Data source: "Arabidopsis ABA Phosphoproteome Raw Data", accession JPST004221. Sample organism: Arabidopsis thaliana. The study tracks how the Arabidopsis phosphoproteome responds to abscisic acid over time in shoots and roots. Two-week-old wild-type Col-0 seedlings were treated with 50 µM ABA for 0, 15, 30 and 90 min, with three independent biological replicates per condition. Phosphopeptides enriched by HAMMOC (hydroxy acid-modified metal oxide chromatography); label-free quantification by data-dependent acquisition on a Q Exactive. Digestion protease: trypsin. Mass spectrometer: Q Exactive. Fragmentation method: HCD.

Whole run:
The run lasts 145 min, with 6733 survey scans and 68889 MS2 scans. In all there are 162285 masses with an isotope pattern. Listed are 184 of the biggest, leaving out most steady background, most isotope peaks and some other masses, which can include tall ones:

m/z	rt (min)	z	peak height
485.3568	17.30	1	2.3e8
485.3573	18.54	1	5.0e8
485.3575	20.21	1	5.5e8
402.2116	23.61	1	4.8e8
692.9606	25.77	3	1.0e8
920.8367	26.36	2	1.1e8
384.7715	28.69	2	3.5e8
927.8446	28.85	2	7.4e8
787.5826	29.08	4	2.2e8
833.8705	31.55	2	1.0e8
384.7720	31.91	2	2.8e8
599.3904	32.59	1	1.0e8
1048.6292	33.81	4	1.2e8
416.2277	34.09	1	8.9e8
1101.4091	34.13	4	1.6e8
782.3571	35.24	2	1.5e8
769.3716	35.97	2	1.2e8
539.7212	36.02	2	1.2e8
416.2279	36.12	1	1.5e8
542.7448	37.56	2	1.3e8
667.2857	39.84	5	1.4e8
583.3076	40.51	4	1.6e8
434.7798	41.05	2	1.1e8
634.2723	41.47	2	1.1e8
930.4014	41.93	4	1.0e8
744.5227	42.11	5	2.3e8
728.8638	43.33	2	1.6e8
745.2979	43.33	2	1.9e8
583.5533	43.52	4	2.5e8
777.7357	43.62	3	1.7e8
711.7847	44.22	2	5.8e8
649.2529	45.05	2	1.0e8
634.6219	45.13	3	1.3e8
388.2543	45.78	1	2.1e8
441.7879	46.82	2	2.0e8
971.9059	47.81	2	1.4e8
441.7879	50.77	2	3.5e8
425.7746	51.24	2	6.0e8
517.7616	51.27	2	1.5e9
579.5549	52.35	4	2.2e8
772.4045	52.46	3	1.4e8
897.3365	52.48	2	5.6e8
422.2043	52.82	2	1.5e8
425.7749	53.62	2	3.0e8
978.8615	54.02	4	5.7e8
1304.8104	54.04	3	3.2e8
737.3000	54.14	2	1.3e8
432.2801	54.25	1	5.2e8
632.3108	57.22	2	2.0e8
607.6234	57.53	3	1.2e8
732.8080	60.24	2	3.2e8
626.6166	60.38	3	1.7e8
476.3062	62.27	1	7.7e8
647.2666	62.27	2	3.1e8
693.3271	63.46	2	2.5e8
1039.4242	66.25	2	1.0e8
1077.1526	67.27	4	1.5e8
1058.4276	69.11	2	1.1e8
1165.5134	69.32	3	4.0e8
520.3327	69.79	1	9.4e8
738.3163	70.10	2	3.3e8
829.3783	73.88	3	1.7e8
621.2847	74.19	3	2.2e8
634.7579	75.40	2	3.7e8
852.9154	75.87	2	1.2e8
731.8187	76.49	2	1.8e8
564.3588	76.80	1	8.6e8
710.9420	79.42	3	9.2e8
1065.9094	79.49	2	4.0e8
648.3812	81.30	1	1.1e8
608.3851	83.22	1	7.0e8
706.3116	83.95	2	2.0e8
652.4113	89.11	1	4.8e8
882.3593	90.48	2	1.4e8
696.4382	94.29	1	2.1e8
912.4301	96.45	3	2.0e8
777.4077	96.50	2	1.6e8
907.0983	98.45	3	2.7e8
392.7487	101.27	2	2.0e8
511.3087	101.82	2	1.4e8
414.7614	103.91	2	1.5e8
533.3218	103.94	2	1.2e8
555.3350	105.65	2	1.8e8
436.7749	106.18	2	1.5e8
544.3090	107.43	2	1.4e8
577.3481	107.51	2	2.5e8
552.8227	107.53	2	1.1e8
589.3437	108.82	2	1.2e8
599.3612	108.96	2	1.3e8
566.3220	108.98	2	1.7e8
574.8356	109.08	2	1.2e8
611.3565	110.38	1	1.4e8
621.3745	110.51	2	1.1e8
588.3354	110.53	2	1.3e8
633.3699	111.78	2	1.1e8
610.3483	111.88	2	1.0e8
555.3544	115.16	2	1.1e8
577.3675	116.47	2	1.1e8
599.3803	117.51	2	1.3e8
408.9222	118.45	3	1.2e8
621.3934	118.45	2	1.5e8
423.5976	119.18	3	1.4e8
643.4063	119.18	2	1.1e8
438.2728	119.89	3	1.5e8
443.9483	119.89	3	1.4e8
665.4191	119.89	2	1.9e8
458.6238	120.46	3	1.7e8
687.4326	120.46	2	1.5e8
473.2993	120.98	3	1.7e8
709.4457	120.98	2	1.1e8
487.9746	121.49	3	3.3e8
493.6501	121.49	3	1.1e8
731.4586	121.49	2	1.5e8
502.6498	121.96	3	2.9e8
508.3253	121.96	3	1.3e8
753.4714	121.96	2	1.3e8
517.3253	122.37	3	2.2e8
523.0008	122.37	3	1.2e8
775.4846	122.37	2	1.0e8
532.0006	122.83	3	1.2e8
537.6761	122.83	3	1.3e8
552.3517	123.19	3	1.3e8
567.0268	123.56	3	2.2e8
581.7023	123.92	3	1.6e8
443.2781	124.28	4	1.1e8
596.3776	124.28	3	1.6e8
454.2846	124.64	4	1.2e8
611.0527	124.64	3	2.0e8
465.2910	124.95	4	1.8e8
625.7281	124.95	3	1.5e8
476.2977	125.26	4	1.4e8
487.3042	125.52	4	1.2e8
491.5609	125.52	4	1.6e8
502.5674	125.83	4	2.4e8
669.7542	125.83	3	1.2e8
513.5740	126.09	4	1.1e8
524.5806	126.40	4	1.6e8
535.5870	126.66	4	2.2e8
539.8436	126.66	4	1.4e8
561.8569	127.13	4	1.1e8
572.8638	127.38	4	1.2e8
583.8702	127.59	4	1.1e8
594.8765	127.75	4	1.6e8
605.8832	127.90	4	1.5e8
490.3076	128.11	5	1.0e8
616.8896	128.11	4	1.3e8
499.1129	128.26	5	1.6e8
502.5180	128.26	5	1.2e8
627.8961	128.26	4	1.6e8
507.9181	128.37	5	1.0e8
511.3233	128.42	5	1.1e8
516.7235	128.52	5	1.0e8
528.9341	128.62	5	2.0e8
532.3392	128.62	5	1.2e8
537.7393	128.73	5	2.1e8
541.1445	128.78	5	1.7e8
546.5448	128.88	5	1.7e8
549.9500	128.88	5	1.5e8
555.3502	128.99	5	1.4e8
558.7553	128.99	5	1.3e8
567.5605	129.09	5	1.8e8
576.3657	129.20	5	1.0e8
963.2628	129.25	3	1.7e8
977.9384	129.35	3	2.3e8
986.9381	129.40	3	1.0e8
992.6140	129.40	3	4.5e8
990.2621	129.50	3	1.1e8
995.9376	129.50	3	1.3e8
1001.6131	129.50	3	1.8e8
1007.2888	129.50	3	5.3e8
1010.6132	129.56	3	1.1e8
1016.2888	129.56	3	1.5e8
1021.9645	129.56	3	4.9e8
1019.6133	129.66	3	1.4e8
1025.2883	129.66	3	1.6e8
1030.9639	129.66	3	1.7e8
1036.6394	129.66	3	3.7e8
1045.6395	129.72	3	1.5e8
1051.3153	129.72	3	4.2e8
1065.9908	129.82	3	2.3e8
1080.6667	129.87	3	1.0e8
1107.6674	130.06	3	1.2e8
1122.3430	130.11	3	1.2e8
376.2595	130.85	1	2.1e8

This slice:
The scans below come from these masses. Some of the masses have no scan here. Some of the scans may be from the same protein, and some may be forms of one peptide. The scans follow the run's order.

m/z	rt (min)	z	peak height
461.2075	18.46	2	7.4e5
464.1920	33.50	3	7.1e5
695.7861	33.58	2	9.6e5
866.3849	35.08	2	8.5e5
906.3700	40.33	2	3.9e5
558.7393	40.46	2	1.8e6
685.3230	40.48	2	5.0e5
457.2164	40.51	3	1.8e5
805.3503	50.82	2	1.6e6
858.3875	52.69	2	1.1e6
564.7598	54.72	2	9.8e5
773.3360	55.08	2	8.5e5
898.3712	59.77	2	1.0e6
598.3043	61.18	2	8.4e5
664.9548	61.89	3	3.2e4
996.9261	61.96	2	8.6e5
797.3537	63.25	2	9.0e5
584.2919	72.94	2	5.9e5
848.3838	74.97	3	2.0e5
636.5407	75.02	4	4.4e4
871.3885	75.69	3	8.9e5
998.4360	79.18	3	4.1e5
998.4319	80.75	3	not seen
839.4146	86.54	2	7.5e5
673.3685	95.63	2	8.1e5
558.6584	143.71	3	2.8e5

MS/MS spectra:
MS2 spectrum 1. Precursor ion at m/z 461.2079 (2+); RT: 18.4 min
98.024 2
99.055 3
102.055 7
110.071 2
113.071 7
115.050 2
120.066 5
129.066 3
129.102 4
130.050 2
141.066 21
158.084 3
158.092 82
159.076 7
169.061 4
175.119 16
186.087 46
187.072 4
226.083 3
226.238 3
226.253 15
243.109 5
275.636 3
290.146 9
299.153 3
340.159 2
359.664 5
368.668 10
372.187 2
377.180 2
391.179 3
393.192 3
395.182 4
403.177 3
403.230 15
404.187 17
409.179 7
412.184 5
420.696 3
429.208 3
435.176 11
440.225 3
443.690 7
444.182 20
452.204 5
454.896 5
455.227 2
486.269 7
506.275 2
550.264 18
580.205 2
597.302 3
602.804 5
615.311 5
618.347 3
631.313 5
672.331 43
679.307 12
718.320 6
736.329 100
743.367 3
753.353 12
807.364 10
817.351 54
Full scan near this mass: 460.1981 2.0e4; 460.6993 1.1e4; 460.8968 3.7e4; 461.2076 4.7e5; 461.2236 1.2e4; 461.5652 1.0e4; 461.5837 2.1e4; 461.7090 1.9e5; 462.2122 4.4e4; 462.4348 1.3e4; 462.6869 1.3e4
Best candidate: NAGEM(+15.99)LDR (99%)
From: ATP synthase subunit gamma, mitochondrial (ATPC, Q96250)
Fragment annotation: immonium E = 102.055, internal AG = 129.066, a2 = 158.092, internal GE-CO = 159.076, b2-NH3 = 169.061, y1 = 175.119, b2 = 186.087, internal GE = 187.072, b3-NH3 = 226.083, b3 = 243.109, y4++ = 275.636, y2 = 290.146, y5++ = 340.159, y6-H2O++ = 359.664, y6++ = 368.668, y7-CH4SO++ = 372.187, y7-H2O++ = 395.182, y3 = 403.230, y7++ = 404.187, parent-CH4SO++ = 429.208, parent-H2O++ = 452.204, y4-CH4SO = 486.269, y4 = 550.264, y5-CH4SO = 615.311, y6-CH4SO = 672.331, y5 = 679.307, y6-H2O = 718.320, y6 = 736.329, y7-CH4SO = 743.367, y7 = 807.364

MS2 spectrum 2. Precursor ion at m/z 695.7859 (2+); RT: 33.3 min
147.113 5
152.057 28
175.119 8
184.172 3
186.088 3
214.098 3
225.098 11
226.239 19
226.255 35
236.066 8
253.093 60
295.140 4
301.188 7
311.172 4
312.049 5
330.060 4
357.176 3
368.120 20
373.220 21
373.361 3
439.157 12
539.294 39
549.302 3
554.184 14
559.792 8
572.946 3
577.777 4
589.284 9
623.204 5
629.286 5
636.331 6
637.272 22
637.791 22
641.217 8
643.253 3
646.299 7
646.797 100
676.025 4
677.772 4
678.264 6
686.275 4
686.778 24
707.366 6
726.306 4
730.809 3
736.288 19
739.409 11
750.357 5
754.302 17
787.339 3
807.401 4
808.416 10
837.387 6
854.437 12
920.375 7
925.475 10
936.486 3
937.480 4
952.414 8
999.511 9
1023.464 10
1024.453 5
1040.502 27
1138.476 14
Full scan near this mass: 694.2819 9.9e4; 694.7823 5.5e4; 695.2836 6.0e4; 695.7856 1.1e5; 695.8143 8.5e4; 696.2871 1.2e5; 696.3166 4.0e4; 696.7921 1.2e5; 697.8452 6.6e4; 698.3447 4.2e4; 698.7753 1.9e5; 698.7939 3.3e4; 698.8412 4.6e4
Best candidate: DHDADSLPS(+79.97)PTR (99%)
From: RNA polymerase II C-terminal domain phosphatase-like 3 (CPL3, Q8LL04)
Fragment annotation: y1 = 175.119, a2 = 225.098, b2 = 253.093, b3 = 368.120, y3 = 373.220, b4 = 439.157, y5-H3PO4 = 539.294, b5 = 554.184, y11-H3PO4++ = 589.284, b6-H2O = 623.204, y5 = 637.272, b6 = 641.217, parent-H3PO4++ = 646.797, parent-H2O++ = 686.778, a7 = 726.306, b7-H2O = 736.288, y7-H3PO4 = 739.409, y6 = 750.357, b7 = 754.302, y7 = 837.387, y8-H3PO4 = 854.437, b9-H3PO4 = 920.375, y9-H3PO4 = 925.475, y8 = 952.414, y10-H3PO4 = 1040.502, y10 = 1138.476

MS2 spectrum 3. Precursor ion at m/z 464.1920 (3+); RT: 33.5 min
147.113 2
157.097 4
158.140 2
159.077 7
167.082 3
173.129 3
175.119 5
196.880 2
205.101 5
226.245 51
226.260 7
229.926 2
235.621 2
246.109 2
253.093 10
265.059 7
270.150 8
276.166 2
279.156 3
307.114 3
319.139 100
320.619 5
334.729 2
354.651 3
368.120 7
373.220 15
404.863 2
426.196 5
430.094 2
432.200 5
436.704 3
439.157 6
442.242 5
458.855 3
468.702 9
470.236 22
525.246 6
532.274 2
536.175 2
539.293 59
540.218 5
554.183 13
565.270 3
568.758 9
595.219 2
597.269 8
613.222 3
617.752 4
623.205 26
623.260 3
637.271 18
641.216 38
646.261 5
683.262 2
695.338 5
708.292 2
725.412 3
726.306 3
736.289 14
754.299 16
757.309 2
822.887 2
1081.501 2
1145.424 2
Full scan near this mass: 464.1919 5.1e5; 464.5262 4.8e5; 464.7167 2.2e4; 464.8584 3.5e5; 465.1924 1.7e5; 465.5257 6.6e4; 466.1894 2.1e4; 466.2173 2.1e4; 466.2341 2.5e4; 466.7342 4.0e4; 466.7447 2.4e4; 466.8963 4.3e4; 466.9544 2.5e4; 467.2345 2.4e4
The same neutral mass as scan 2, at another charge and at about the same time. The peaks in common include scan 2's b3, b4, b5, b6, b7, y1, y3 and y5.
Best candidate: DHDADSLPS(+79.97)PTR (99%)
From: RNA polymerase II C-terminal domain phosphatase-like 3 (CPL3, Q8LL04)
Fragment annotation: y1 = 175.119, b2 = 253.093, internal PS(+79.97) = 265.059, y5-H3PO4++ = 270.150, y2 = 276.166, y5++ = 319.139, b3 = 368.120, y3 = 373.220, b4 = 439.157, y4-H3PO4 = 442.242, b5-H2O = 536.175, y5-H3PO4 = 539.293, y4 = 540.218, b5 = 554.183, a6 = 613.222, b6-H2O = 623.205, y5 = 637.271, b6 = 641.216, a7 = 726.306, b7-H2O = 736.289, b7 = 754.299

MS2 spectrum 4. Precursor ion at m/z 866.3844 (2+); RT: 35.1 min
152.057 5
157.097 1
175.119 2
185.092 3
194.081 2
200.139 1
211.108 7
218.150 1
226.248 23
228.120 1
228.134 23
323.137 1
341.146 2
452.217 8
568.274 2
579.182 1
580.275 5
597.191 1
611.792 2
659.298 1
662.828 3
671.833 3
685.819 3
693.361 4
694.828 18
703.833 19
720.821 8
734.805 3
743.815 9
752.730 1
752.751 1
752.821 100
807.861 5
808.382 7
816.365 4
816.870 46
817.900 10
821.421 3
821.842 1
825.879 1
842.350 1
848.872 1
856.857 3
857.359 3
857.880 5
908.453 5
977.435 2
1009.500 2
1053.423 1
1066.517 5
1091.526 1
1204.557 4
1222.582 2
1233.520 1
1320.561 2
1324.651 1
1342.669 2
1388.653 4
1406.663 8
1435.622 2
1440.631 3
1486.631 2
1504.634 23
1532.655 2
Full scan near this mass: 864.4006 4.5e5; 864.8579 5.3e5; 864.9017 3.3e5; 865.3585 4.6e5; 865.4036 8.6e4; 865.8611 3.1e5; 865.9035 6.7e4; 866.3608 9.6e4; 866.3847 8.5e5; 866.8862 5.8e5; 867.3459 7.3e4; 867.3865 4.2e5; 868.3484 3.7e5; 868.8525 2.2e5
Best candidate: VQPSSS(+79.97)GTSQLQSM(+15.99)AK (95%) or VQPSS(+79.97)SGTSQLQSM(+15.99)AK (5%)
Localization is not certain.
From: COP1-interacting protein 4.1 (CIP41, F4JHQ0)
Fragment annotation, assuming the first: internal PS-CO = 157.097, internal PS = 185.092, a2 = 200.139, b2-NH3 = 211.108, y2 = 218.150, b2 = 228.134, y4 = 452.217, b6-H3PO4 = 568.274, y5 = 580.275, internal PSSS(+79.97)GT = 597.191, y12-H3PO4++ = 611.792, y6 = 693.361, y14-H3PO4++ = 703.833, y14-CH4SO++ = 720.821, y14-H2O++ = 743.815, y14++ = 752.821, y7 = 821.421, parent-NH3++ = 857.880, y8 = 908.453, y9 = 1009.500, y10 = 1066.517, y12-H3PO4 = 1222.582, y11 = 1233.520, y12 = 1320.561, y14-H3PO4 = 1406.663, y14-CH4SO = 1440.631, y14-H2O = 1486.631, y14 = 1504.634

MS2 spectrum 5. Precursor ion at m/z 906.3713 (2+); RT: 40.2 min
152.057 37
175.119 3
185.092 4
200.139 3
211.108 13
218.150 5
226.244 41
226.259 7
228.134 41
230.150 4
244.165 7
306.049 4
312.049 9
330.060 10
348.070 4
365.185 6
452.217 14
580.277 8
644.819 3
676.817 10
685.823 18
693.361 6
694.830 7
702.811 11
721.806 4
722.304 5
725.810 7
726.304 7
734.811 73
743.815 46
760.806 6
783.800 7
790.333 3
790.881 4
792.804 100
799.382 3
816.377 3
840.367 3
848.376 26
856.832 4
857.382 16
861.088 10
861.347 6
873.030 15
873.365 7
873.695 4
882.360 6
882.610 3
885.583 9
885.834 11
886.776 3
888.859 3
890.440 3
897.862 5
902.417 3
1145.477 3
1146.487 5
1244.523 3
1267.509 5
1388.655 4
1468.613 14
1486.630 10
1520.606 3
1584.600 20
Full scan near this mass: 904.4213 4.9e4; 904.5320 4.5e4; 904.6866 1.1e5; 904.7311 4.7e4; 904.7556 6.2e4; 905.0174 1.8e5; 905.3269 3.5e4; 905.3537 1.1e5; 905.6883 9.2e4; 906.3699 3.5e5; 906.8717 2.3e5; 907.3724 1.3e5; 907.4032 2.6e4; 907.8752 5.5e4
Best candidate: VQPSS(+79.97)SGTS(+79.97)QLQSM(+15.99)AK (45%) or VQPS(+79.97)SSGTS(+79.97)QLQSM(+15.99)AK (25%) or VQPSSS(+79.97)GTS(+79.97)QLQSM(+15.99)AK (15%) or VQPSS(+79.97)SGT(+79.97)SQLQSM(+15.99)AK (5%)
Localization is not certain.
From: COP1-interacting protein 4.1 (CIP41, F4JHQ0)
Fragment annotation, assuming the first: internal PS = 185.092, a2 = 200.139, b2-NH3 = 211.108, y2 = 218.150, b2 = 228.134, y3 = 365.185, y4 = 452.217, y5 = 580.277, y6 = 693.361, y14-H3PO4++ = 743.815, y14-CH4SO++ = 760.806, y14-H2O++ = 783.800, y14++ = 792.804, y15++ = 856.832, parent-H3PO4++ = 857.382, y8-H3PO4 = 890.440, parent-NH3++ = 897.862, y10 = 1146.487, y14-H3PO4 = 1486.630, y14-CH4SO = 1520.606, y14 = 1584.600

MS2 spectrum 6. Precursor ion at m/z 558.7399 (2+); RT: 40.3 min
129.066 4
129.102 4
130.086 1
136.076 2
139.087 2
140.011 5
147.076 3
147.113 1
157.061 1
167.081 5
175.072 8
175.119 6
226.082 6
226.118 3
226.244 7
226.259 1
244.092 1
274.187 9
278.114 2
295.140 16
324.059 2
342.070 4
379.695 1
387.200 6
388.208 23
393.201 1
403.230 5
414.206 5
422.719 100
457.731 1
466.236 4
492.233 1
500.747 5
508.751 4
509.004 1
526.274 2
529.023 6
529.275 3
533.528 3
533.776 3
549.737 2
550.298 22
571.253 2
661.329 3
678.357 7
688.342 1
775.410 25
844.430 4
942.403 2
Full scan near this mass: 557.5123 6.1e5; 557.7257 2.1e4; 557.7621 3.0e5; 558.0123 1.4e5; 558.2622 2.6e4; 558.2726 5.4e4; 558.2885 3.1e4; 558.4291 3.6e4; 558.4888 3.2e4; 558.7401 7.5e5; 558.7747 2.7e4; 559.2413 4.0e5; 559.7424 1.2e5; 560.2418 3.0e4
Best candidate: SSS(+79.97)PQFEVR (99%)
From: Protein IQ-DOMAIN 1 (IQD1, Q9SF32)
Fragment annotation: a2 = 147.076, b2-H2O = 157.061, b2 = 175.072, y1 = 175.119, internal PQ = 226.118, b3-H3PO4 = 244.092, y2 = 274.187, b3-H2O = 324.059, b3 = 342.070, y6-NH3++ = 379.695, y6++ = 388.208, y3 = 403.230, y7-H3PO4++ = 422.719, y8-H3PO4++ = 466.236, parent-H2O++ = 549.737, y4 = 550.298, y5-NH3 = 661.329, y5 = 678.357, y6 = 775.410, y7-H3PO4 = 844.430, y7 = 942.403

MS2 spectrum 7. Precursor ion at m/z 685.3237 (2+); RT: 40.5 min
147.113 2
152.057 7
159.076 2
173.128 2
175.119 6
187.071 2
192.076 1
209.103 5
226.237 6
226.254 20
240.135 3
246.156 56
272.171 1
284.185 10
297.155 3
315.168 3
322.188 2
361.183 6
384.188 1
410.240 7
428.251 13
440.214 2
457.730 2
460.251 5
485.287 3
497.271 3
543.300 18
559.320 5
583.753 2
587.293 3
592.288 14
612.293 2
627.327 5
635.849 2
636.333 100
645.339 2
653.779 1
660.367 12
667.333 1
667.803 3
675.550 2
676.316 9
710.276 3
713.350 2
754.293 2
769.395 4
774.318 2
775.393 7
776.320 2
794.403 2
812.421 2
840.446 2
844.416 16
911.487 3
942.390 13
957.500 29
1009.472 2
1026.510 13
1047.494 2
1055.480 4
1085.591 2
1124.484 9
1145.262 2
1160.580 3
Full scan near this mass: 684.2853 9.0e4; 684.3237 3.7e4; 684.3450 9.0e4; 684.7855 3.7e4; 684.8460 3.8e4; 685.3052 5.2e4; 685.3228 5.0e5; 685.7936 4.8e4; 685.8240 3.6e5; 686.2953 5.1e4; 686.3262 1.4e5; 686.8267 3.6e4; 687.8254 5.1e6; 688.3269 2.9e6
Best candidate: GEKLS(+79.97)DTVVDAR (99%)
From: COP1-interacting protein 4.1 (CIP41, F4JHQ0)
Fragment annotation: a2 = 159.076, y1 = 175.119, b2 = 187.071, y2 = 246.156, b3-H2O = 297.155, b3 = 315.168, y3 = 361.183, b4-H2O = 410.240, b4 = 428.251, y4 = 460.251, b5-H3PO4 = 497.271, y10-H3PO4++ = 543.300, y5 = 559.320, y10++ = 592.288, b6-H3PO4 = 612.293, parent-H3PO4++ = 636.333, y6 = 660.367, parent-H2O++ = 676.316, b6 = 710.276, b7-H3PO4 = 713.350, y7 = 775.393, b8-H3PO4 = 812.421, y8-H3PO4 = 844.416, b9-H3PO4 = 911.487, y8 = 942.390, y9-H3PO4 = 957.500, b10-H3PO4 = 1026.510, y9 = 1055.480, y10-H3PO4 = 1085.591, b10 = 1124.484

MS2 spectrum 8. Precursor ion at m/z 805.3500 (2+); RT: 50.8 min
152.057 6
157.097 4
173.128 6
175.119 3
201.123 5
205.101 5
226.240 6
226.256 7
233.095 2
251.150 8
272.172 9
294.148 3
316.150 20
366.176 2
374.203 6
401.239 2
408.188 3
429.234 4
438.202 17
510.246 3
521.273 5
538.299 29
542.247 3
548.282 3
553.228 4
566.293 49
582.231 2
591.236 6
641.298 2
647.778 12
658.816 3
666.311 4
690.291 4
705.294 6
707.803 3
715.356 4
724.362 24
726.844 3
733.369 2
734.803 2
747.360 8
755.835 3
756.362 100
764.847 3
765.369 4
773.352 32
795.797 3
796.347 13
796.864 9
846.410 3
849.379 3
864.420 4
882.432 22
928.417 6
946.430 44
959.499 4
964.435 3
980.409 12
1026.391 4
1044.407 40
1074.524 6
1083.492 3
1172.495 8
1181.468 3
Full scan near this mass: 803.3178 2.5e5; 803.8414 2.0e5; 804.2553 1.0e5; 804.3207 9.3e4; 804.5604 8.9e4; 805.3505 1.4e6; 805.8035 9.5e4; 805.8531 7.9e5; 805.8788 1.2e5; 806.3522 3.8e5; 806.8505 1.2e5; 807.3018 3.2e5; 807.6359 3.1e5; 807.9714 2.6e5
Best candidate: SLDLHPGGS(+79.97)IDGSM(+15.99)K (99%)
From: COP1-interacting protein 4.1 (CIP41, F4JHQ0)
Fragment annotation: a2 = 173.128, b2 = 201.123, internal LH = 251.150, y2 = 294.148, b3 = 316.150, internal DLH = 366.176, y4-CH4SO = 374.203, a4 = 401.239, b4 = 429.234, y4 = 438.202, a5 = 538.299, y11-H3PO4++ = 542.247, b5-H2O = 548.282, y5 = 553.228, b5 = 566.293, y11-H2O++ = 582.231, y11++ = 591.236, y12++ = 647.778, y6 = 666.311, y13++ = 705.294, parent-H3PO4++ = 756.362, parent-CH4SO++ = 773.352, parent-H2O++ = 796.347, b9-H3PO4 = 846.410, y9-H3PO4 = 849.379, y10-H3PO4 = 946.430, b10-H3PO4 = 959.499, y10-CH4SO = 980.409, y10-H2O = 1026.391, y10 = 1044.407, b11-H3PO4 = 1074.524, y11-H3PO4 = 1083.492, b11 = 1172.495, y11 = 1181.468

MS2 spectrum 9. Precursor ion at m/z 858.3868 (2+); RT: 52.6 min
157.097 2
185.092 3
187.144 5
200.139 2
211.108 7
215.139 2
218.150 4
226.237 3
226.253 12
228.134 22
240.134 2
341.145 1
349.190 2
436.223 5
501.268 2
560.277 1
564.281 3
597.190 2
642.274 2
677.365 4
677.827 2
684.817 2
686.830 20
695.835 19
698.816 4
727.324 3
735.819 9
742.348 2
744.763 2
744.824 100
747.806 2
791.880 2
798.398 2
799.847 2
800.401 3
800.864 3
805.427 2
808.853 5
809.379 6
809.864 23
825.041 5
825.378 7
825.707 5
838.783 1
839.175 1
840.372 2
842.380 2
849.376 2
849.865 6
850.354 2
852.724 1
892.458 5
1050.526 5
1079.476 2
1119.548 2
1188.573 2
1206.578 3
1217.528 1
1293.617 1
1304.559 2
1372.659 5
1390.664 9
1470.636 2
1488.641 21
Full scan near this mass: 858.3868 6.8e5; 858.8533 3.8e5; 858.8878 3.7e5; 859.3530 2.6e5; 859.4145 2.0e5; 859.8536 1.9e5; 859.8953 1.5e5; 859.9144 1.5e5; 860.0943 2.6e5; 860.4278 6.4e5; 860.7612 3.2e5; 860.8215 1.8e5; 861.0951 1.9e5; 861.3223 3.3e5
Relative to scan 4, this peptide measures about 16.00 Da lighter. Shared peaks include that scan's b2 and y2. Shifted by that mass: that scan's y4 to 436.223, y5 to 564.281, y6 to 677.365, y7 to 805.427, y8 to 892.458.
Best candidate: VQPSSS(+79.97)GTSQLQSMAK (98%)
From: COP1-interacting protein 4.1 (CIP41, F4JHQ0)
Fragment annotation: internal PS-CO = 157.097, internal PS = 185.092, a2 = 200.139, b2-NH3 = 211.108, y2 = 218.150, b2 = 228.134, y3 = 349.190, y4 = 436.223, y11-H3PO4++ = 560.277, y5 = 564.281, internal PSSS(+79.97)GT = 597.190, y6 = 677.365, y14-H3PO4++ = 695.835, y14-H2O++ = 735.819, y14++ = 744.824, y15-H2O++ = 799.847, y7 = 805.427, y15++ = 808.853, parent-H2O++ = 849.376, y8 = 892.458, y10 = 1050.526, y11-H3PO4 = 1119.548, y12-H3PO4 = 1206.578, y11 = 1217.528, y13-H3PO4 = 1293.617, y12 = 1304.559, y14-H3PO4 = 1390.664, y14-H2O = 1470.636, y14 = 1488.641

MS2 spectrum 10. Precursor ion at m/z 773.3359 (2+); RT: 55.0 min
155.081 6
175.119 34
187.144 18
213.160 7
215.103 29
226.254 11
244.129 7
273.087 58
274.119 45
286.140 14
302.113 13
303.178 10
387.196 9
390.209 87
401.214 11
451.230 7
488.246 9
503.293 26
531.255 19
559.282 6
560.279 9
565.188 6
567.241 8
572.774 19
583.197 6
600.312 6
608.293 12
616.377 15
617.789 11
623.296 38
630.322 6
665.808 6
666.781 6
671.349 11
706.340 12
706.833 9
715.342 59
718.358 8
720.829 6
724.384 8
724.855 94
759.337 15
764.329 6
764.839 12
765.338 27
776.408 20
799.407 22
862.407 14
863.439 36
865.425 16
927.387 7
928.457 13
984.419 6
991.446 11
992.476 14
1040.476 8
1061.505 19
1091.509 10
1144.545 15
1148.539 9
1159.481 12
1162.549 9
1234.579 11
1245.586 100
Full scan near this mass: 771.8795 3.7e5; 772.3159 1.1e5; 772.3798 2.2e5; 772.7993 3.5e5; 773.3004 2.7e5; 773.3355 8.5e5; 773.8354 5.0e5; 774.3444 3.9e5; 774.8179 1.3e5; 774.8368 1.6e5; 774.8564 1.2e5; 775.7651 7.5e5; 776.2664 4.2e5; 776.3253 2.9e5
Best candidate: VDATS(+79.97)ESC(+57.02)LISQR (99%)
From: COP1-interacting protein 4.1 (CIP41, F4JHQ0)
Fragment annotation: y1 = 175.119, b2 = 215.103, b3 = 286.140, y2 = 303.178, y3 = 390.209, y4 = 503.293, y9-H3PO4++ = 531.255, y5 = 616.377, parent-H2O++ = 764.329, y6 = 776.408, y7 = 863.439, y8 = 992.476, y9-H3PO4 = 1061.505, y9 = 1159.481, y10-H3PO4 = 1162.549

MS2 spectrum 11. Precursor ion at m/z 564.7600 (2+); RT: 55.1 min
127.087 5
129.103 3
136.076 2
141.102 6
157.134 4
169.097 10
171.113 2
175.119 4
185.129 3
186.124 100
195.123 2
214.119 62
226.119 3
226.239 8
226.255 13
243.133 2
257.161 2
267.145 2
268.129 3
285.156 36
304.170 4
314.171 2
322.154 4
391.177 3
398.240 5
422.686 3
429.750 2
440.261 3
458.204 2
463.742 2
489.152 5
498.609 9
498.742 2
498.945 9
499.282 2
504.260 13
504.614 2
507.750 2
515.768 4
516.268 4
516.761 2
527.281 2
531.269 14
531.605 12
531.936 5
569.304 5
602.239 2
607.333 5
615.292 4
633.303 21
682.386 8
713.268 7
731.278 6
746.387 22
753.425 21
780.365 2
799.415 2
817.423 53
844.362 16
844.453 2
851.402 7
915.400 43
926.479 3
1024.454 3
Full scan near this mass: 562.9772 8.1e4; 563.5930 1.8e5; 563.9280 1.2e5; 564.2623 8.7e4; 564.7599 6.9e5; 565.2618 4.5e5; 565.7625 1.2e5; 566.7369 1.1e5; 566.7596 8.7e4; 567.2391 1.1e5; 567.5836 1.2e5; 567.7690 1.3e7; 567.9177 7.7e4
Best candidate: NVAIELS(+79.97)M(+15.99)R (99%)
From: non-specific serine/threonine protein kinase (At3g26700, A0A654FB08)
Fragment annotation: internal AI-CO = 157.134, internal VA = 171.113, y1 = 175.119, internal AI = 185.129, a2 = 186.124, b2 = 214.119, internal IE = 243.133, a3 = 257.161, b3-H2O = 267.145, b3-NH3 = 268.129, b3 = 285.156, internal AIE = 314.171, y2 = 322.154, y3-H3PO4 = 391.177, b4 = 398.240, y6++ = 422.686, y7++ = 458.204, y3 = 489.152, y4-H3PO4 = 504.260, parent-H3PO4++ = 515.768, parent-H3PO4++ iso1 = 516.268, b5 = 527.281, y4 = 602.239, y5-H3PO4 = 633.303, y5-H2O = 713.268, y5 = 731.278, y6-H3PO4 = 746.387, y6-CH4SO = 780.365, y7-H3PO4 = 817.423, y6 = 844.362, y7-CH4SO = 851.402, y7 = 915.400

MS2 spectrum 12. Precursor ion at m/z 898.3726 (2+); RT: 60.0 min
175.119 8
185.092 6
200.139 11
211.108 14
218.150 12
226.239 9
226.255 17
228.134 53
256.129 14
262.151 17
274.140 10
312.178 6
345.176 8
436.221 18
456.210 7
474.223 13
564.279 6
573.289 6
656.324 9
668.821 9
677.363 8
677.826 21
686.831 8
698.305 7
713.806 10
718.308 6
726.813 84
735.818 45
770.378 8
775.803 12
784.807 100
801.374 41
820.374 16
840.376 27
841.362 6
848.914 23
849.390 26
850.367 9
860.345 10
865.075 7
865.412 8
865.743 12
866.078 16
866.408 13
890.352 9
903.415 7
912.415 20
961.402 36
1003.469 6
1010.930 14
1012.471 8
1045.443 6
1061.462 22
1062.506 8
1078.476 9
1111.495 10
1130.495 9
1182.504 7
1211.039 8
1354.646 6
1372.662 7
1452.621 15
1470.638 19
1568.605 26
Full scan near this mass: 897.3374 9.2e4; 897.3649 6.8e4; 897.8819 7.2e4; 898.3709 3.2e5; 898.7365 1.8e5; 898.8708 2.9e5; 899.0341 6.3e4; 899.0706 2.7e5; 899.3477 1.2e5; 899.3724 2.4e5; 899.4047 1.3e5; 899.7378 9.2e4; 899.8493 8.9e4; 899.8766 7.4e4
Best candidate: VQPSS(+79.97)SGTS(+79.97)QLQSMAK (30%) or VQPSSS(+79.97)GTS(+79.97)QLQSMAK (25%) or VQPSS(+79.97)SGT(+79.97)SQLQSMAK (10%) or VQPSSS(+79.97)GT(+79.97)SQLQSMAK (10%)
Localization is not certain.
From: COP1-interacting protein 4.1 (CIP41, F4JHQ0), if the peptide is right
Fragment annotation, assuming the first: a2 = 200.139, b2-NH3 = 211.108, y2 = 218.150, b2 = 228.134, y4 = 436.221, y5 = 564.279, y6 = 677.363, y14-H3PO4++ = 735.818, y14-H2O++ = 775.803, y14++ = 784.807, y10 = 1130.495, y14-H3PO4 = 1470.638, y14 = 1568.605

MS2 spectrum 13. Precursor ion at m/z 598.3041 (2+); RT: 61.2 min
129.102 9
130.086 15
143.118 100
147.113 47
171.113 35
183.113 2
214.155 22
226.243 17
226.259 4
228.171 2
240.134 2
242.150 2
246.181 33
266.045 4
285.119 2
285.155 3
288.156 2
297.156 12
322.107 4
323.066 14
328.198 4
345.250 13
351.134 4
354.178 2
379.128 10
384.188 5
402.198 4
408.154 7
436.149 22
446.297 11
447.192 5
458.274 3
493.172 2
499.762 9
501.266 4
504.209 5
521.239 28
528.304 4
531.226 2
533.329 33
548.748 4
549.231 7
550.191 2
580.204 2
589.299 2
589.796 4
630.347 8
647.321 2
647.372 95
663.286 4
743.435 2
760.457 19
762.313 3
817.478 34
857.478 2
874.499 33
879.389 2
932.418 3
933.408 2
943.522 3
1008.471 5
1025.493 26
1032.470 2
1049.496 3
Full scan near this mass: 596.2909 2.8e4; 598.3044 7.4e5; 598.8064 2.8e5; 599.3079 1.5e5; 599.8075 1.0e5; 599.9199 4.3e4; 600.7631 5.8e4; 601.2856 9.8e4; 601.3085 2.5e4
Best candidate: GLC(+47.98)GGINSTVVK (90%)
From: ATP synthase subunit gamma, mitochondrial (ATPC, Q96250)
Fragment annotation: y1-H2O = 129.102, y1-NH3 = 130.086, a2 = 143.118, y1 = 147.113, b2 = 171.113, y2-H2O = 228.171, y2 = 246.181, internal C(+47.98)GG = 266.045, internal GIN = 285.155, internal STV = 288.156, b3 = 322.107, y3 = 345.250, a4 = 351.134, b4 = 379.128, internal NSTV = 402.198, a5 = 408.154, b5 = 436.149, y4 = 446.297, a6 = 521.239, b6-H2O = 531.226, y5 = 533.329, b6 = 549.231, parent-H2O++ = 589.299, y6-NH3 = 630.347, y6 = 647.372, y7-NH3 = 743.435, y7 = 760.457, y8 = 817.478, y9-NH3 = 857.478, y9 = 874.499, b10-H2O = 932.418, y10-NH3 = 1008.471, y10 = 1025.493, b11-NH3 = 1032.470, b11 = 1049.496

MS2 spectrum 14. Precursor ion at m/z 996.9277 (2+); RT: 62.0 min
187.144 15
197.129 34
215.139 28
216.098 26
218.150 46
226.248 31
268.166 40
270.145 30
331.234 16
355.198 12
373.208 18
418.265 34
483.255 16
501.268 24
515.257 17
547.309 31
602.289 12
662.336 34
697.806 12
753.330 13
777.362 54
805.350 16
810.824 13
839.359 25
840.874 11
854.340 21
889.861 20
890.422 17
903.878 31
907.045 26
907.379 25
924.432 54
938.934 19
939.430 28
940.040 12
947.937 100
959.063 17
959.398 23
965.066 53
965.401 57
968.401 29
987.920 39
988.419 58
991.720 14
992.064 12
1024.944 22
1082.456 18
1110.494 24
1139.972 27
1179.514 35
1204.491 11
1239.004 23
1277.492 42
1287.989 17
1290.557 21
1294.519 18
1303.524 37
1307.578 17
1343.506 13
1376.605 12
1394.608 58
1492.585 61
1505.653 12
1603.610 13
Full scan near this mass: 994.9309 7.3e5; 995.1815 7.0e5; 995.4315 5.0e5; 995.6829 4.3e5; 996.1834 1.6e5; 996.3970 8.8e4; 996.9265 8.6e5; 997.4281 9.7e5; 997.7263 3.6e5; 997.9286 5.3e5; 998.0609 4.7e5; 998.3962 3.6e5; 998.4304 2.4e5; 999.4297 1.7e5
Best candidate: LTASQSQS(+79.97)DAFDDESLAK (99%)
From: COP1-interacting protein 4.1 (CIP41, F4JHQ0)
Fragment annotation: a2 = 187.144, b2-H2O = 197.129, b2 = 215.139, internal SQ = 216.098, y2 = 218.150, b3-H2O = 268.166, y3 = 331.234, b4-H2O = 355.198, b4 = 373.208, y4 = 418.265, b5-H2O = 483.255, b5 = 501.268, y5 = 547.309, y6 = 662.336, y13-H3PO4++ = 697.806, y7 = 777.362, y15-H3PO4++ = 805.350, y14++ = 810.824, y16-H3PO4++ = 840.874, y15++ = 854.340, y16++ = 889.861, y8 = 924.432, parent-H3PO4++ = 947.937, parent-H2O++ = 987.920, parent-NH3++ = 988.419, y10 = 1110.494, y11-H3PO4 = 1179.514, y11 = 1277.492, y12-H3PO4 = 1307.578, y13-H3PO4 = 1394.608, y13 = 1492.585, y14-NH3 = 1603.610

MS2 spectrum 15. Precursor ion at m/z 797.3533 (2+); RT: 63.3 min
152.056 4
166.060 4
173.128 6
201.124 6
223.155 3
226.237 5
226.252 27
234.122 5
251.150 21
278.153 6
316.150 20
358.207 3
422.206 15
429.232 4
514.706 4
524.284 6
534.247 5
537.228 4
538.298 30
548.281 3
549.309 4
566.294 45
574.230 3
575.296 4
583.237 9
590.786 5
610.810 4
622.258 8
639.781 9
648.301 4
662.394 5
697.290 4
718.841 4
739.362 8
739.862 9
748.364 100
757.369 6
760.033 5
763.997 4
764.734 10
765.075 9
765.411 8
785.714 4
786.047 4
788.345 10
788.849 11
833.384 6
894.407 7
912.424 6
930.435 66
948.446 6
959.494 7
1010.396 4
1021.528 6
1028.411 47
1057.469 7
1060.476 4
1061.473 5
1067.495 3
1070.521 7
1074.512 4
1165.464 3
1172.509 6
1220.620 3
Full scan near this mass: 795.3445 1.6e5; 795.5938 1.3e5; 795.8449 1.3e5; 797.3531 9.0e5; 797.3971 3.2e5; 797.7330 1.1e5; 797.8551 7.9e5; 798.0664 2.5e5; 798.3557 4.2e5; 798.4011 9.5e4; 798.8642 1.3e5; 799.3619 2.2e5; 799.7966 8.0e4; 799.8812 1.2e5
Compared with scan 8, the neutral mass is about 15.99 Da lighter. The peaks in common include scan 8's b2, b3, b4, b5 and b11. Moved by the same mass: scan 8's y2 to 278.153, y4 to 422.206, y5 to 537.228, y10 to 1028.411, y11 to 1165.464.
Best candidate: SLDLHPGGS(+79.97)IDGSMK (99%)
From: COP1-interacting protein 4.1 (CIP41, F4JHQ0)
Fragment annotation: a2 = 173.128, b2 = 201.124, internal LH-CO = 223.155, internal LH = 251.150, y2 = 278.153, b3 = 316.150, y4 = 422.206, b4 = 429.232, y10++ = 514.706, y11-H3PO4++ = 534.247, y5 = 537.228, a5 = 538.298, b5-H2O = 548.281, b5 = 566.294, y11-H2O++ = 574.230, y11++ = 583.237, y12-H3PO4++ = 590.786, y12++ = 639.781, y13-H3PO4++ = 648.301, y13++ = 697.290, parent-H3PO4++ = 748.364, parent-H2O++ = 788.345, parent-H2O++ iso1 = 788.849, y9-H3PO4 = 833.384, y10-H3PO4 = 930.435, b10-H3PO4 = 959.494, y10-H2O = 1010.396, y10 = 1028.411, b10 = 1057.469, y11-H3PO4 = 1067.495, b11-H3PO4 = 1074.512, y11 = 1165.464, b11 = 1172.509

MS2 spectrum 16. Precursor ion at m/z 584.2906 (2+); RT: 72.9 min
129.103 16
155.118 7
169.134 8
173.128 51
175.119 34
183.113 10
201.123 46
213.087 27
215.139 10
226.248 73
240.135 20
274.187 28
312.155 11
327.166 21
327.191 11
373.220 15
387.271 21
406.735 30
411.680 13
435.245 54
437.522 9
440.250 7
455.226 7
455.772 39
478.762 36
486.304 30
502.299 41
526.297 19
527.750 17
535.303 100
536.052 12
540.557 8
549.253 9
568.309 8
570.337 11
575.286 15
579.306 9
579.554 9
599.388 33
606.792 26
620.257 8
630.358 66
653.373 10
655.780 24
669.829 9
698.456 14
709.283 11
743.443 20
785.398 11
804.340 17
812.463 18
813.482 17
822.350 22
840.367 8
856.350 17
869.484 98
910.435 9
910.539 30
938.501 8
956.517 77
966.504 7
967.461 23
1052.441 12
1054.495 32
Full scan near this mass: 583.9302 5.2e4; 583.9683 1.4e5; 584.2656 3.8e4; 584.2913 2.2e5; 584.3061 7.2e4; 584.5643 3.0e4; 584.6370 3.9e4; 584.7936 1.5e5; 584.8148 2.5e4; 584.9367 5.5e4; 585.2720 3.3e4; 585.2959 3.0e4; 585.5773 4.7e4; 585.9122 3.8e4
Best candidate: LSGS(+79.97)LQDIVR (99%)
From: COP1-interacting protein 4.1 (CIP41, F4JHQ0)
Fragment annotation: a2 = 173.128, y1 = 175.119, b2-H2O = 183.113, b2 = 201.123, b3-H2O = 240.135, y2 = 274.187, b4-H3PO4 = 327.166, y3 = 387.271, y7-H3PO4++ = 406.735, y8-H3PO4++ = 435.245, b5-H3PO4 = 440.250, y9-H3PO4++ = 478.762, y4 = 502.299, y9++ = 527.750, parent-H3PO4++ = 535.303, b6-H3PO4 = 568.309, parent-H2O++ = 575.286, y5 = 630.358, y6 = 743.443, y7-H3PO4 = 812.463, y8-H3PO4 = 869.484, y7 = 910.435, y9-H3PO4 = 956.517, y8 = 967.461, y9 = 1054.495

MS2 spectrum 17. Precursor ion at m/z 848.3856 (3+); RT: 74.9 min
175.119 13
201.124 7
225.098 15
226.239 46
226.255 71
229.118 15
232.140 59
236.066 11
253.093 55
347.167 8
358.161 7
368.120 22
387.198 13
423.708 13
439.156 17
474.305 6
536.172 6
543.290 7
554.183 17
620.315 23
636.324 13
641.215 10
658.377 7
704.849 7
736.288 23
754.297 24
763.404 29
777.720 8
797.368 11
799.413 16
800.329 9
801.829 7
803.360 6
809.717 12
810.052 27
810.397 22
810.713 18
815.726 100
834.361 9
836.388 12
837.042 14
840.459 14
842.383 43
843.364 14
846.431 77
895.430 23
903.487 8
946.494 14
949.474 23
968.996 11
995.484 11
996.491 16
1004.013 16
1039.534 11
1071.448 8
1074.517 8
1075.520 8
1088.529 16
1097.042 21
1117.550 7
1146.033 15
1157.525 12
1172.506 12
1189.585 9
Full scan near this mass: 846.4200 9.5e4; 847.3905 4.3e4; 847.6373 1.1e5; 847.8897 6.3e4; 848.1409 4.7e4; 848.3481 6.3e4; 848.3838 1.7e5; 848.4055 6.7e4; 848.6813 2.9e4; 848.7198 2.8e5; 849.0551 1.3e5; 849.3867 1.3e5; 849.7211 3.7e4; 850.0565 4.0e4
Compared with scan 2, the neutral mass is about 1152.58 Da heavier. The peaks in common include scan 2's b2, b3, b4, b5, b6, b7 and y1.
Best candidate: DHDADSLPS(+79.97)PTRETTPSLPVN(+0.98)GR (90%)
From: RNA polymerase II C-terminal domain phosphatase-like 3 (CPL3, Q8LL04)
Fragment annotation: y1 = 175.119, internal SL = 201.124, a2 = 225.098, y2 = 232.140, b2 = 253.093, y3 = 347.167, b3 = 368.120, internal TRE = 387.198, b4 = 439.156, b5-H2O = 536.172, y5 = 543.290, b5 = 554.183, b6 = 641.215, b7-H2O = 736.288, b7 = 754.297, y14++ = 763.404, b14++ = 801.829, b15-H3PO4++ = 803.360, parent-H3PO4+++ = 815.726, y8 = 840.459, parent-H2O+++ = 842.383, y16-H3PO4++ = 846.431, y16++ = 895.430, y18-H3PO4++ = 946.494, y18++ = 995.484, y19-H3PO4++ = 1004.013, y20-H3PO4++ = 1039.534, y20++ = 1088.529, y21-H3PO4++ = 1097.042, y21++ = 1146.033

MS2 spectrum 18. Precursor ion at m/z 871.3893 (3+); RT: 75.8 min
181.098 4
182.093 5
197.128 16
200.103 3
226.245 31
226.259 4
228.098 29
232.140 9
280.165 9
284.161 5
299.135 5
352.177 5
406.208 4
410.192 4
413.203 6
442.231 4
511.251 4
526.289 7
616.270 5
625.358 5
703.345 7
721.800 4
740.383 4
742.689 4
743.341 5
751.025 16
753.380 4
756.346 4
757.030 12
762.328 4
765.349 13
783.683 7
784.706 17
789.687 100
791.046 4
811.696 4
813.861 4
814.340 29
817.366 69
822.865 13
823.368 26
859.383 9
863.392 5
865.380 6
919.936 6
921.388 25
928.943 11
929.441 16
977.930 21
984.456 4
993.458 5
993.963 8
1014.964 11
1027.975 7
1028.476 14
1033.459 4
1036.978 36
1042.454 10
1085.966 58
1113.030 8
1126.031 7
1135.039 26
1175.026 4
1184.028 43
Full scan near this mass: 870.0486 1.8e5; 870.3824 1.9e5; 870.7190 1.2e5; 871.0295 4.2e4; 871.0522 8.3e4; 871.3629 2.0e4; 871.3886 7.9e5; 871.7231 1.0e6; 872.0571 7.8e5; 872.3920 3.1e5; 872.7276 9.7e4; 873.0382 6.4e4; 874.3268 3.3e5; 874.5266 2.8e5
Best candidate: GSTPVSELVDGQITS(+79.97)QDDERGEGR (65%) or GSTPVSELVDGQIT(+79.97)SQDDERGEGR (30%)
Localization is not certain.
From: COP1-interacting protein 4.1 (CIP41, F4JHQ0)
Fragment annotation, assuming the first: y3++ = 181.098, internal PV = 197.128, b3-H2O = 228.098, y2 = 232.140, internal PVS = 284.161, y6++ = 352.177, internal PVSE = 413.203, b5 = 442.231, b6-H2O = 511.251, internal PVSEL = 526.289, y11-H3PO4++ = 616.270, internal PVSELV = 625.358, y6 = 703.345, y12++ = 721.800, b8-H2O = 753.380, y14-H3PO4++ = 765.349, y21+++ = 789.687, y14++ = 814.340, y15-H3PO4++ = 822.865, y22+++ = 823.368, parent-H2O+++ = 865.380, y16++ = 921.388, y17-H3PO4++ = 928.943, y17-H3PO4++ iso1 = 929.441, y17++ = 977.930, y18-H3PO4++ = 993.458, y18-H3PO4++ iso1 = 993.963, y19-H3PO4++ = 1036.978, y18++ = 1042.454, y19++ = 1085.966, y21-H3PO4++ = 1135.039, y21-H2O++ = 1175.026, y21++ = 1184.028

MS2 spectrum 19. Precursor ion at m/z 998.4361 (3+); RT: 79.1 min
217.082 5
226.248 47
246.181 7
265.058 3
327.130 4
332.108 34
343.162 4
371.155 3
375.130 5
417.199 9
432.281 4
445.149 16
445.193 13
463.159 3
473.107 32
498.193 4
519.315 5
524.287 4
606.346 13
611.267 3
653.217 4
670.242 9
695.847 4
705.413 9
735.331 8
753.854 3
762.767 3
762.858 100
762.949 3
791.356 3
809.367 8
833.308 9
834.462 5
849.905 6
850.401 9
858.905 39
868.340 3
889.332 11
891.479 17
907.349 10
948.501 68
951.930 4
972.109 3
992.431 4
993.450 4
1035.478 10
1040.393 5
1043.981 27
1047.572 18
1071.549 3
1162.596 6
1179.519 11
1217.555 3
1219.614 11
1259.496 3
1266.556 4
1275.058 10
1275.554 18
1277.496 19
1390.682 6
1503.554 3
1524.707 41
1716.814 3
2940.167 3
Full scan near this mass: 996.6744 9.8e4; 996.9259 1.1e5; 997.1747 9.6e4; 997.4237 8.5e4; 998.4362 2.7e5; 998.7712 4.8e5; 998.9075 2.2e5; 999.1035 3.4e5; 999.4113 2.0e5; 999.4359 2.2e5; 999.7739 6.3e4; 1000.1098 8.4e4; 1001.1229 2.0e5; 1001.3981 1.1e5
Best candidate: TDDLPS(+79.97)PTPSGEPNDGNGDVGGEVSSSVVK (90%) or TDDLPSPT(+79.97)PSGEPNDGNGDVGGEVSSSVVK (10%)
Localization is not certain.
From: RNA polymerase II C-terminal domain phosphatase-like 3 (CPL3, Q8LL04)
Fragment annotation, assuming the first: b2 = 217.082, y2 = 246.181, internal PS(+79.97) = 265.058, internal PND = 327.130, b3 = 332.108, internal TPSG = 343.162, internal PSGE = 371.155, a4 = 417.199, y4 = 432.281, b4 = 445.193, internal PS(+79.97)PT = 463.159, internal PNDGN = 498.193, y5 = 519.315, y11++ = 524.287, y6 = 606.346, b6-H3PO4 = 611.267, y15++ = 695.847, y7 = 705.413, b8-H3PO4 = 809.367, y8 = 834.462, y18-H2O++ = 849.905, y18-NH3++ = 850.401, y18++ = 858.905, b8-H2O = 889.332, y9 = 891.479, b8 = 907.349, y10 = 948.501, y20++ = 951.930, parent-H2O+++ = 992.431, b10-H3PO4 = 993.450, y22-NH3++ = 1035.478, y22++ = 1043.981, y11 = 1047.572, y12 = 1162.596, b12-H3PO4 = 1179.519, y13 = 1219.614, b12-H2O = 1259.496, y26-NH3++ = 1266.556, y26++ = 1275.058, y26++ iso1 = 1275.554, b12 = 1277.496, y15 = 1390.682, y18 = 1716.814

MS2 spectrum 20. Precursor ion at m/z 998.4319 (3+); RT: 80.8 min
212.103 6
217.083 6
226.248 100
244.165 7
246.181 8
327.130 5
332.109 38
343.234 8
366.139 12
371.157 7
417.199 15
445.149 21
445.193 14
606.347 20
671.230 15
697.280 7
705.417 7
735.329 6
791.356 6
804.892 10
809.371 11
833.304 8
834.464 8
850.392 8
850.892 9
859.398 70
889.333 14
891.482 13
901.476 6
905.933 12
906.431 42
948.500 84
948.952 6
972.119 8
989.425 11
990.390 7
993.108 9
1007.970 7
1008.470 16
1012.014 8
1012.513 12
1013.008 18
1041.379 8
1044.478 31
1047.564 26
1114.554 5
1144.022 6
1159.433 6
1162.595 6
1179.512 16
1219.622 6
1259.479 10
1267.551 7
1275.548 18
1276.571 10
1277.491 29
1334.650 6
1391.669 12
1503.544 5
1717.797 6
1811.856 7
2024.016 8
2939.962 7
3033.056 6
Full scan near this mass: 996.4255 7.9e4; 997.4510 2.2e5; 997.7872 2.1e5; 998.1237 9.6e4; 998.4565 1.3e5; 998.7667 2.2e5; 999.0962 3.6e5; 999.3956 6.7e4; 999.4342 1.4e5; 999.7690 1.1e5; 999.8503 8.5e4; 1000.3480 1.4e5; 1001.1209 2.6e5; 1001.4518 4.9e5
Same precursor as scan 19, but 2 min later. Shared peaks include scan 19's y6, y7, y8, y9, y10, y11, y12 and y13.
Best candidate: TDDLPS(+79.97)PTPSGEPNDGNGDVGGEVSSSVVK (85%) or TDDLPSPT(+79.97)PSGEPNDGNGDVGGEVSSSVVK (15%)
Localization is not certain.
From: RNA polymerase II C-terminal domain phosphatase-like 3 (CPL3, Q8LL04)
Fragment annotation, assuming the first: b2 = 217.083, y2 = 246.181, internal PND = 327.130, b3 = 332.109, internal PSGE = 371.157, a4 = 417.199, b4 = 445.193, y6 = 606.347, y7 = 705.417, b8-H3PO4 = 809.371, y8 = 834.464, y18-NH3++ = 850.392, y18-NH3++ iso1 = 850.892, b8-H2O = 889.333, y9 = 891.482, b9-H3PO4 = 906.431, y10 = 948.500, y11 = 1047.564, y12 = 1162.595, b12-H3PO4 = 1179.512, y13 = 1219.622, b12-H2O = 1259.479, b13-H3PO4 = 1276.571, b12 = 1277.491

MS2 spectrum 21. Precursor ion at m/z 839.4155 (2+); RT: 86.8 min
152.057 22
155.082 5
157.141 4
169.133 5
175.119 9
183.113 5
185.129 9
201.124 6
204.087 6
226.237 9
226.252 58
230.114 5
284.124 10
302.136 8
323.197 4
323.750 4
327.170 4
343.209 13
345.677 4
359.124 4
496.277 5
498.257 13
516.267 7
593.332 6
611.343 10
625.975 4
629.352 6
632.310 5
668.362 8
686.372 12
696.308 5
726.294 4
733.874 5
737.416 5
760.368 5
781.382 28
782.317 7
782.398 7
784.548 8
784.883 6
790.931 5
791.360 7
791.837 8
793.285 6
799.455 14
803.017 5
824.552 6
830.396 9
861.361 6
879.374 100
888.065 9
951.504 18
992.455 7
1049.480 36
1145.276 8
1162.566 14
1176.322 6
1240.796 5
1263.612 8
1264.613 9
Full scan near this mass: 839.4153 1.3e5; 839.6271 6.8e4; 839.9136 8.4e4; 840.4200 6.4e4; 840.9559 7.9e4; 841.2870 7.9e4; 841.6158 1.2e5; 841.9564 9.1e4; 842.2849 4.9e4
Best candidate: ATELTLGLPGSQS(+79.97)PAR (85%) or ATELTLGLPGS(+79.97)QSPAR (10%)
Localization is not certain.
From: Auxin-responsive protein IAA9 (IAA9, Q38827)
Fragment annotation, assuming the first: b2-H2O = 155.082, y1 = 175.119, b3-H2O = 284.124, b3 = 302.136, y3 = 343.209, b5-H2O = 498.257, b5 = 516.267, b6-H2O = 611.343, b6 = 629.352, y12++ = 632.310, b7-H2O = 668.362, b7 = 686.372, y7 = 782.317, b8 = 799.455, y8-H2O = 861.361, y8 = 879.374, y10-H3PO4 = 951.504, y9 = 992.455, y10 = 1049.480, y11 = 1162.566, y12 = 1263.612, y12 iso1 = 1264.613

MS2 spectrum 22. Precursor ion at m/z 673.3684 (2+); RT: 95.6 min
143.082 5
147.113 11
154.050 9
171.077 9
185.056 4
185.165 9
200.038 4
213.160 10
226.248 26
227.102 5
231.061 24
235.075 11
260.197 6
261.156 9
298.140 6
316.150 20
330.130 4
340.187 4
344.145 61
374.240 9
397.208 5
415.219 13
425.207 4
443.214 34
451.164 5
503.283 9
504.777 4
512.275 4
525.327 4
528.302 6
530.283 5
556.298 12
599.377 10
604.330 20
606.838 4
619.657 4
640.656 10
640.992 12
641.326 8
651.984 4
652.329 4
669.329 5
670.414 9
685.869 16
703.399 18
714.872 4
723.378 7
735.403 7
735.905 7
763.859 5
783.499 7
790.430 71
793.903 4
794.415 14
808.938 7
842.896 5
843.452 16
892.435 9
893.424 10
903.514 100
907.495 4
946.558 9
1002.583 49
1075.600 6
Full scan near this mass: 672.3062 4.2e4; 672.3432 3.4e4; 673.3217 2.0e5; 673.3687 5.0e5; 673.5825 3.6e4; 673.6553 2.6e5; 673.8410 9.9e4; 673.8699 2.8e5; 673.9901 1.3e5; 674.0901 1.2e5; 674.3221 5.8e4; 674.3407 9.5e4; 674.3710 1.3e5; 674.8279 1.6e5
Best candidate: N(+0.98)DIVLSVTELNK (98%)
From: ATP synthase subunit gamma, mitochondrial (ATPC, Q96250)
Fragment annotation: y1 = 147.113, internal IV-CO = 185.165, internal IV = 213.160, b2 = 231.061, y2 = 261.156, a3 = 316.150, b3 = 344.145, y3 = 374.240, a4 = 415.219, b4-H2O = 425.207, b4 = 443.214, y4 = 503.283, a5 = 528.302, b5 = 556.298, y5 = 604.330, y6 = 703.399, y7 = 790.430, b8 = 843.452, y8 = 903.514, y9 = 1002.583

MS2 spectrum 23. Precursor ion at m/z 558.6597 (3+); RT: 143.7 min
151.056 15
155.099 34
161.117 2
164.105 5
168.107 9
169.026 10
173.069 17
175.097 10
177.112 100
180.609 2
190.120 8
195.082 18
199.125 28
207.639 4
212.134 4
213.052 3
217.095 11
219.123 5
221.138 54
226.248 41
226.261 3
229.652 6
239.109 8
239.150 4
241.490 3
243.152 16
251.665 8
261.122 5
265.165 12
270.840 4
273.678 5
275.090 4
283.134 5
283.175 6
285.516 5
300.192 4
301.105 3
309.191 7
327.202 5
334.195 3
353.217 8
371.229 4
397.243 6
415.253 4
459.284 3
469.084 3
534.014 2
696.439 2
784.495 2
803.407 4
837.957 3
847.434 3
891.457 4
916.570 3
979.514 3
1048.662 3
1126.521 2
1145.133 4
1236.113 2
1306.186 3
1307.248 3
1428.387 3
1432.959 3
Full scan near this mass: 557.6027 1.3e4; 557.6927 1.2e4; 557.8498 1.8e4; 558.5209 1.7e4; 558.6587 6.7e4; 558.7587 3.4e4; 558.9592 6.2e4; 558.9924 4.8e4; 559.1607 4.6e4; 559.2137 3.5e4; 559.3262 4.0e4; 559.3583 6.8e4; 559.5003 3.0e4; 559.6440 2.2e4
Best candidate: unidentified

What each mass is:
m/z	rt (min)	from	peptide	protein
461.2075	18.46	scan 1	NAGEM(+15.99)LDR	ATPC
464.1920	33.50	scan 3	DHDADSLPS(+79.97)PTR	CPL3
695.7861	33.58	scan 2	DHDADSLPS(+79.97)PTR	CPL3
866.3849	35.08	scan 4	VQPSSS(+79.97)GTSQLQSM(+15.99)AK (site uncertain)	CIP41
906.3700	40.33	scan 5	VQPSS(+79.97)SGTS(+79.97)QLQSM(+15.99)AK (site uncertain)	CIP41
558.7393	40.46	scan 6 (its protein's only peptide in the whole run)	SSS(+79.97)PQFEVR	IQD1 (rests on one peptide)
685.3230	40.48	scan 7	GEKLS(+79.97)DTVVDAR	CIP41
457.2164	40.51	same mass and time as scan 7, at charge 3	GEKLS(+79.97)DTVVDAR	CIP41
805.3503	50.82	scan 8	SLDLHPGGS(+79.97)IDGSM(+15.99)K	CIP41
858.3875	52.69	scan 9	VQPSSS(+79.97)GTSQLQSMAK	CIP41
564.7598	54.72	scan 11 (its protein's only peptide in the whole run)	NVAIELS(+79.97)M(+15.99)R	non-specific serine/threonine protein kinase (A0A654FB08) (rests on one peptide)
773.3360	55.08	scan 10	VDATS(+79.97)ESC(+57.02)LISQR	CIP41
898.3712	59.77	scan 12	VQPSS(+79.97)SGTS(+79.97)QLQSMAK (only a guess)	CIP41, if the peptide is right
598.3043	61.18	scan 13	GLC(+47.98)GGINSTVVK	ATPC
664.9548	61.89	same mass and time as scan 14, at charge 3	LTASQSQS(+79.97)DAFDDESLAK	CIP41
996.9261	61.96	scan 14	LTASQSQS(+79.97)DAFDDESLAK	CIP41
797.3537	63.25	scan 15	SLDLHPGGS(+79.97)IDGSMK	CIP41
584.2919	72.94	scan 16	LSGS(+79.97)LQDIVR	CIP41
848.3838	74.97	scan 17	DHDADSLPS(+79.97)PTRETTPSLPVN(+0.98)GR	CPL3
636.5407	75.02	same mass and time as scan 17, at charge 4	DHDADSLPS(+79.97)PTRETTPSLPVN(+0.98)GR	CPL3
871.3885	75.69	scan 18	GSTPVSELVDGQITS(+79.97)QDDERGEGR (site uncertain)	CIP41
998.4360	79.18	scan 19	TDDLPS(+79.97)PTPSGEPNDGNGDVGGEVSSSVVK (site uncertain)	CPL3
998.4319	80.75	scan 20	TDDLPS(+79.97)PTPSGEPNDGNGDVGGEVSSSVVK (site uncertain)	CPL3
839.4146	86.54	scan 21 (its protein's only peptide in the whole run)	ATELTLGLPGSQS(+79.97)PAR (site uncertain)	IAA9 (rests on one peptide)
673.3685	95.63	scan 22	N(+0.98)DIVLSVTELNK	ATPC
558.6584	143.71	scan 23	unknown	-

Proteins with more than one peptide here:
- Scans 1, 13 and 22: 3 peptides of ATP synthase subunit gamma, mitochondrial (ATPC, Q96250). These scans cover residues 115-126, 161-172 and 287-294 of its 325 residues.
- Scans 2, 3, 17, 19 and 20: 3 peptides of RNA polymerase II C-terminal domain phosphatase-like 3 (CPL3, Q8LL04). These scans cover residues 361-383 and 431-460 of its 1241 residues.
- Scans 4, 5, 7, 8, 9, 10, 14, 15, 16 and 18: 7 peptides of COP1-interacting protein 4.1 (CIP41, F4JHQ0). These scans cover residues 289-312, 500-512, 620-631, 935-949, 957-972, 1087-1096 and 1106-1123 of its 1133 residues. Scan 12 may belong here too.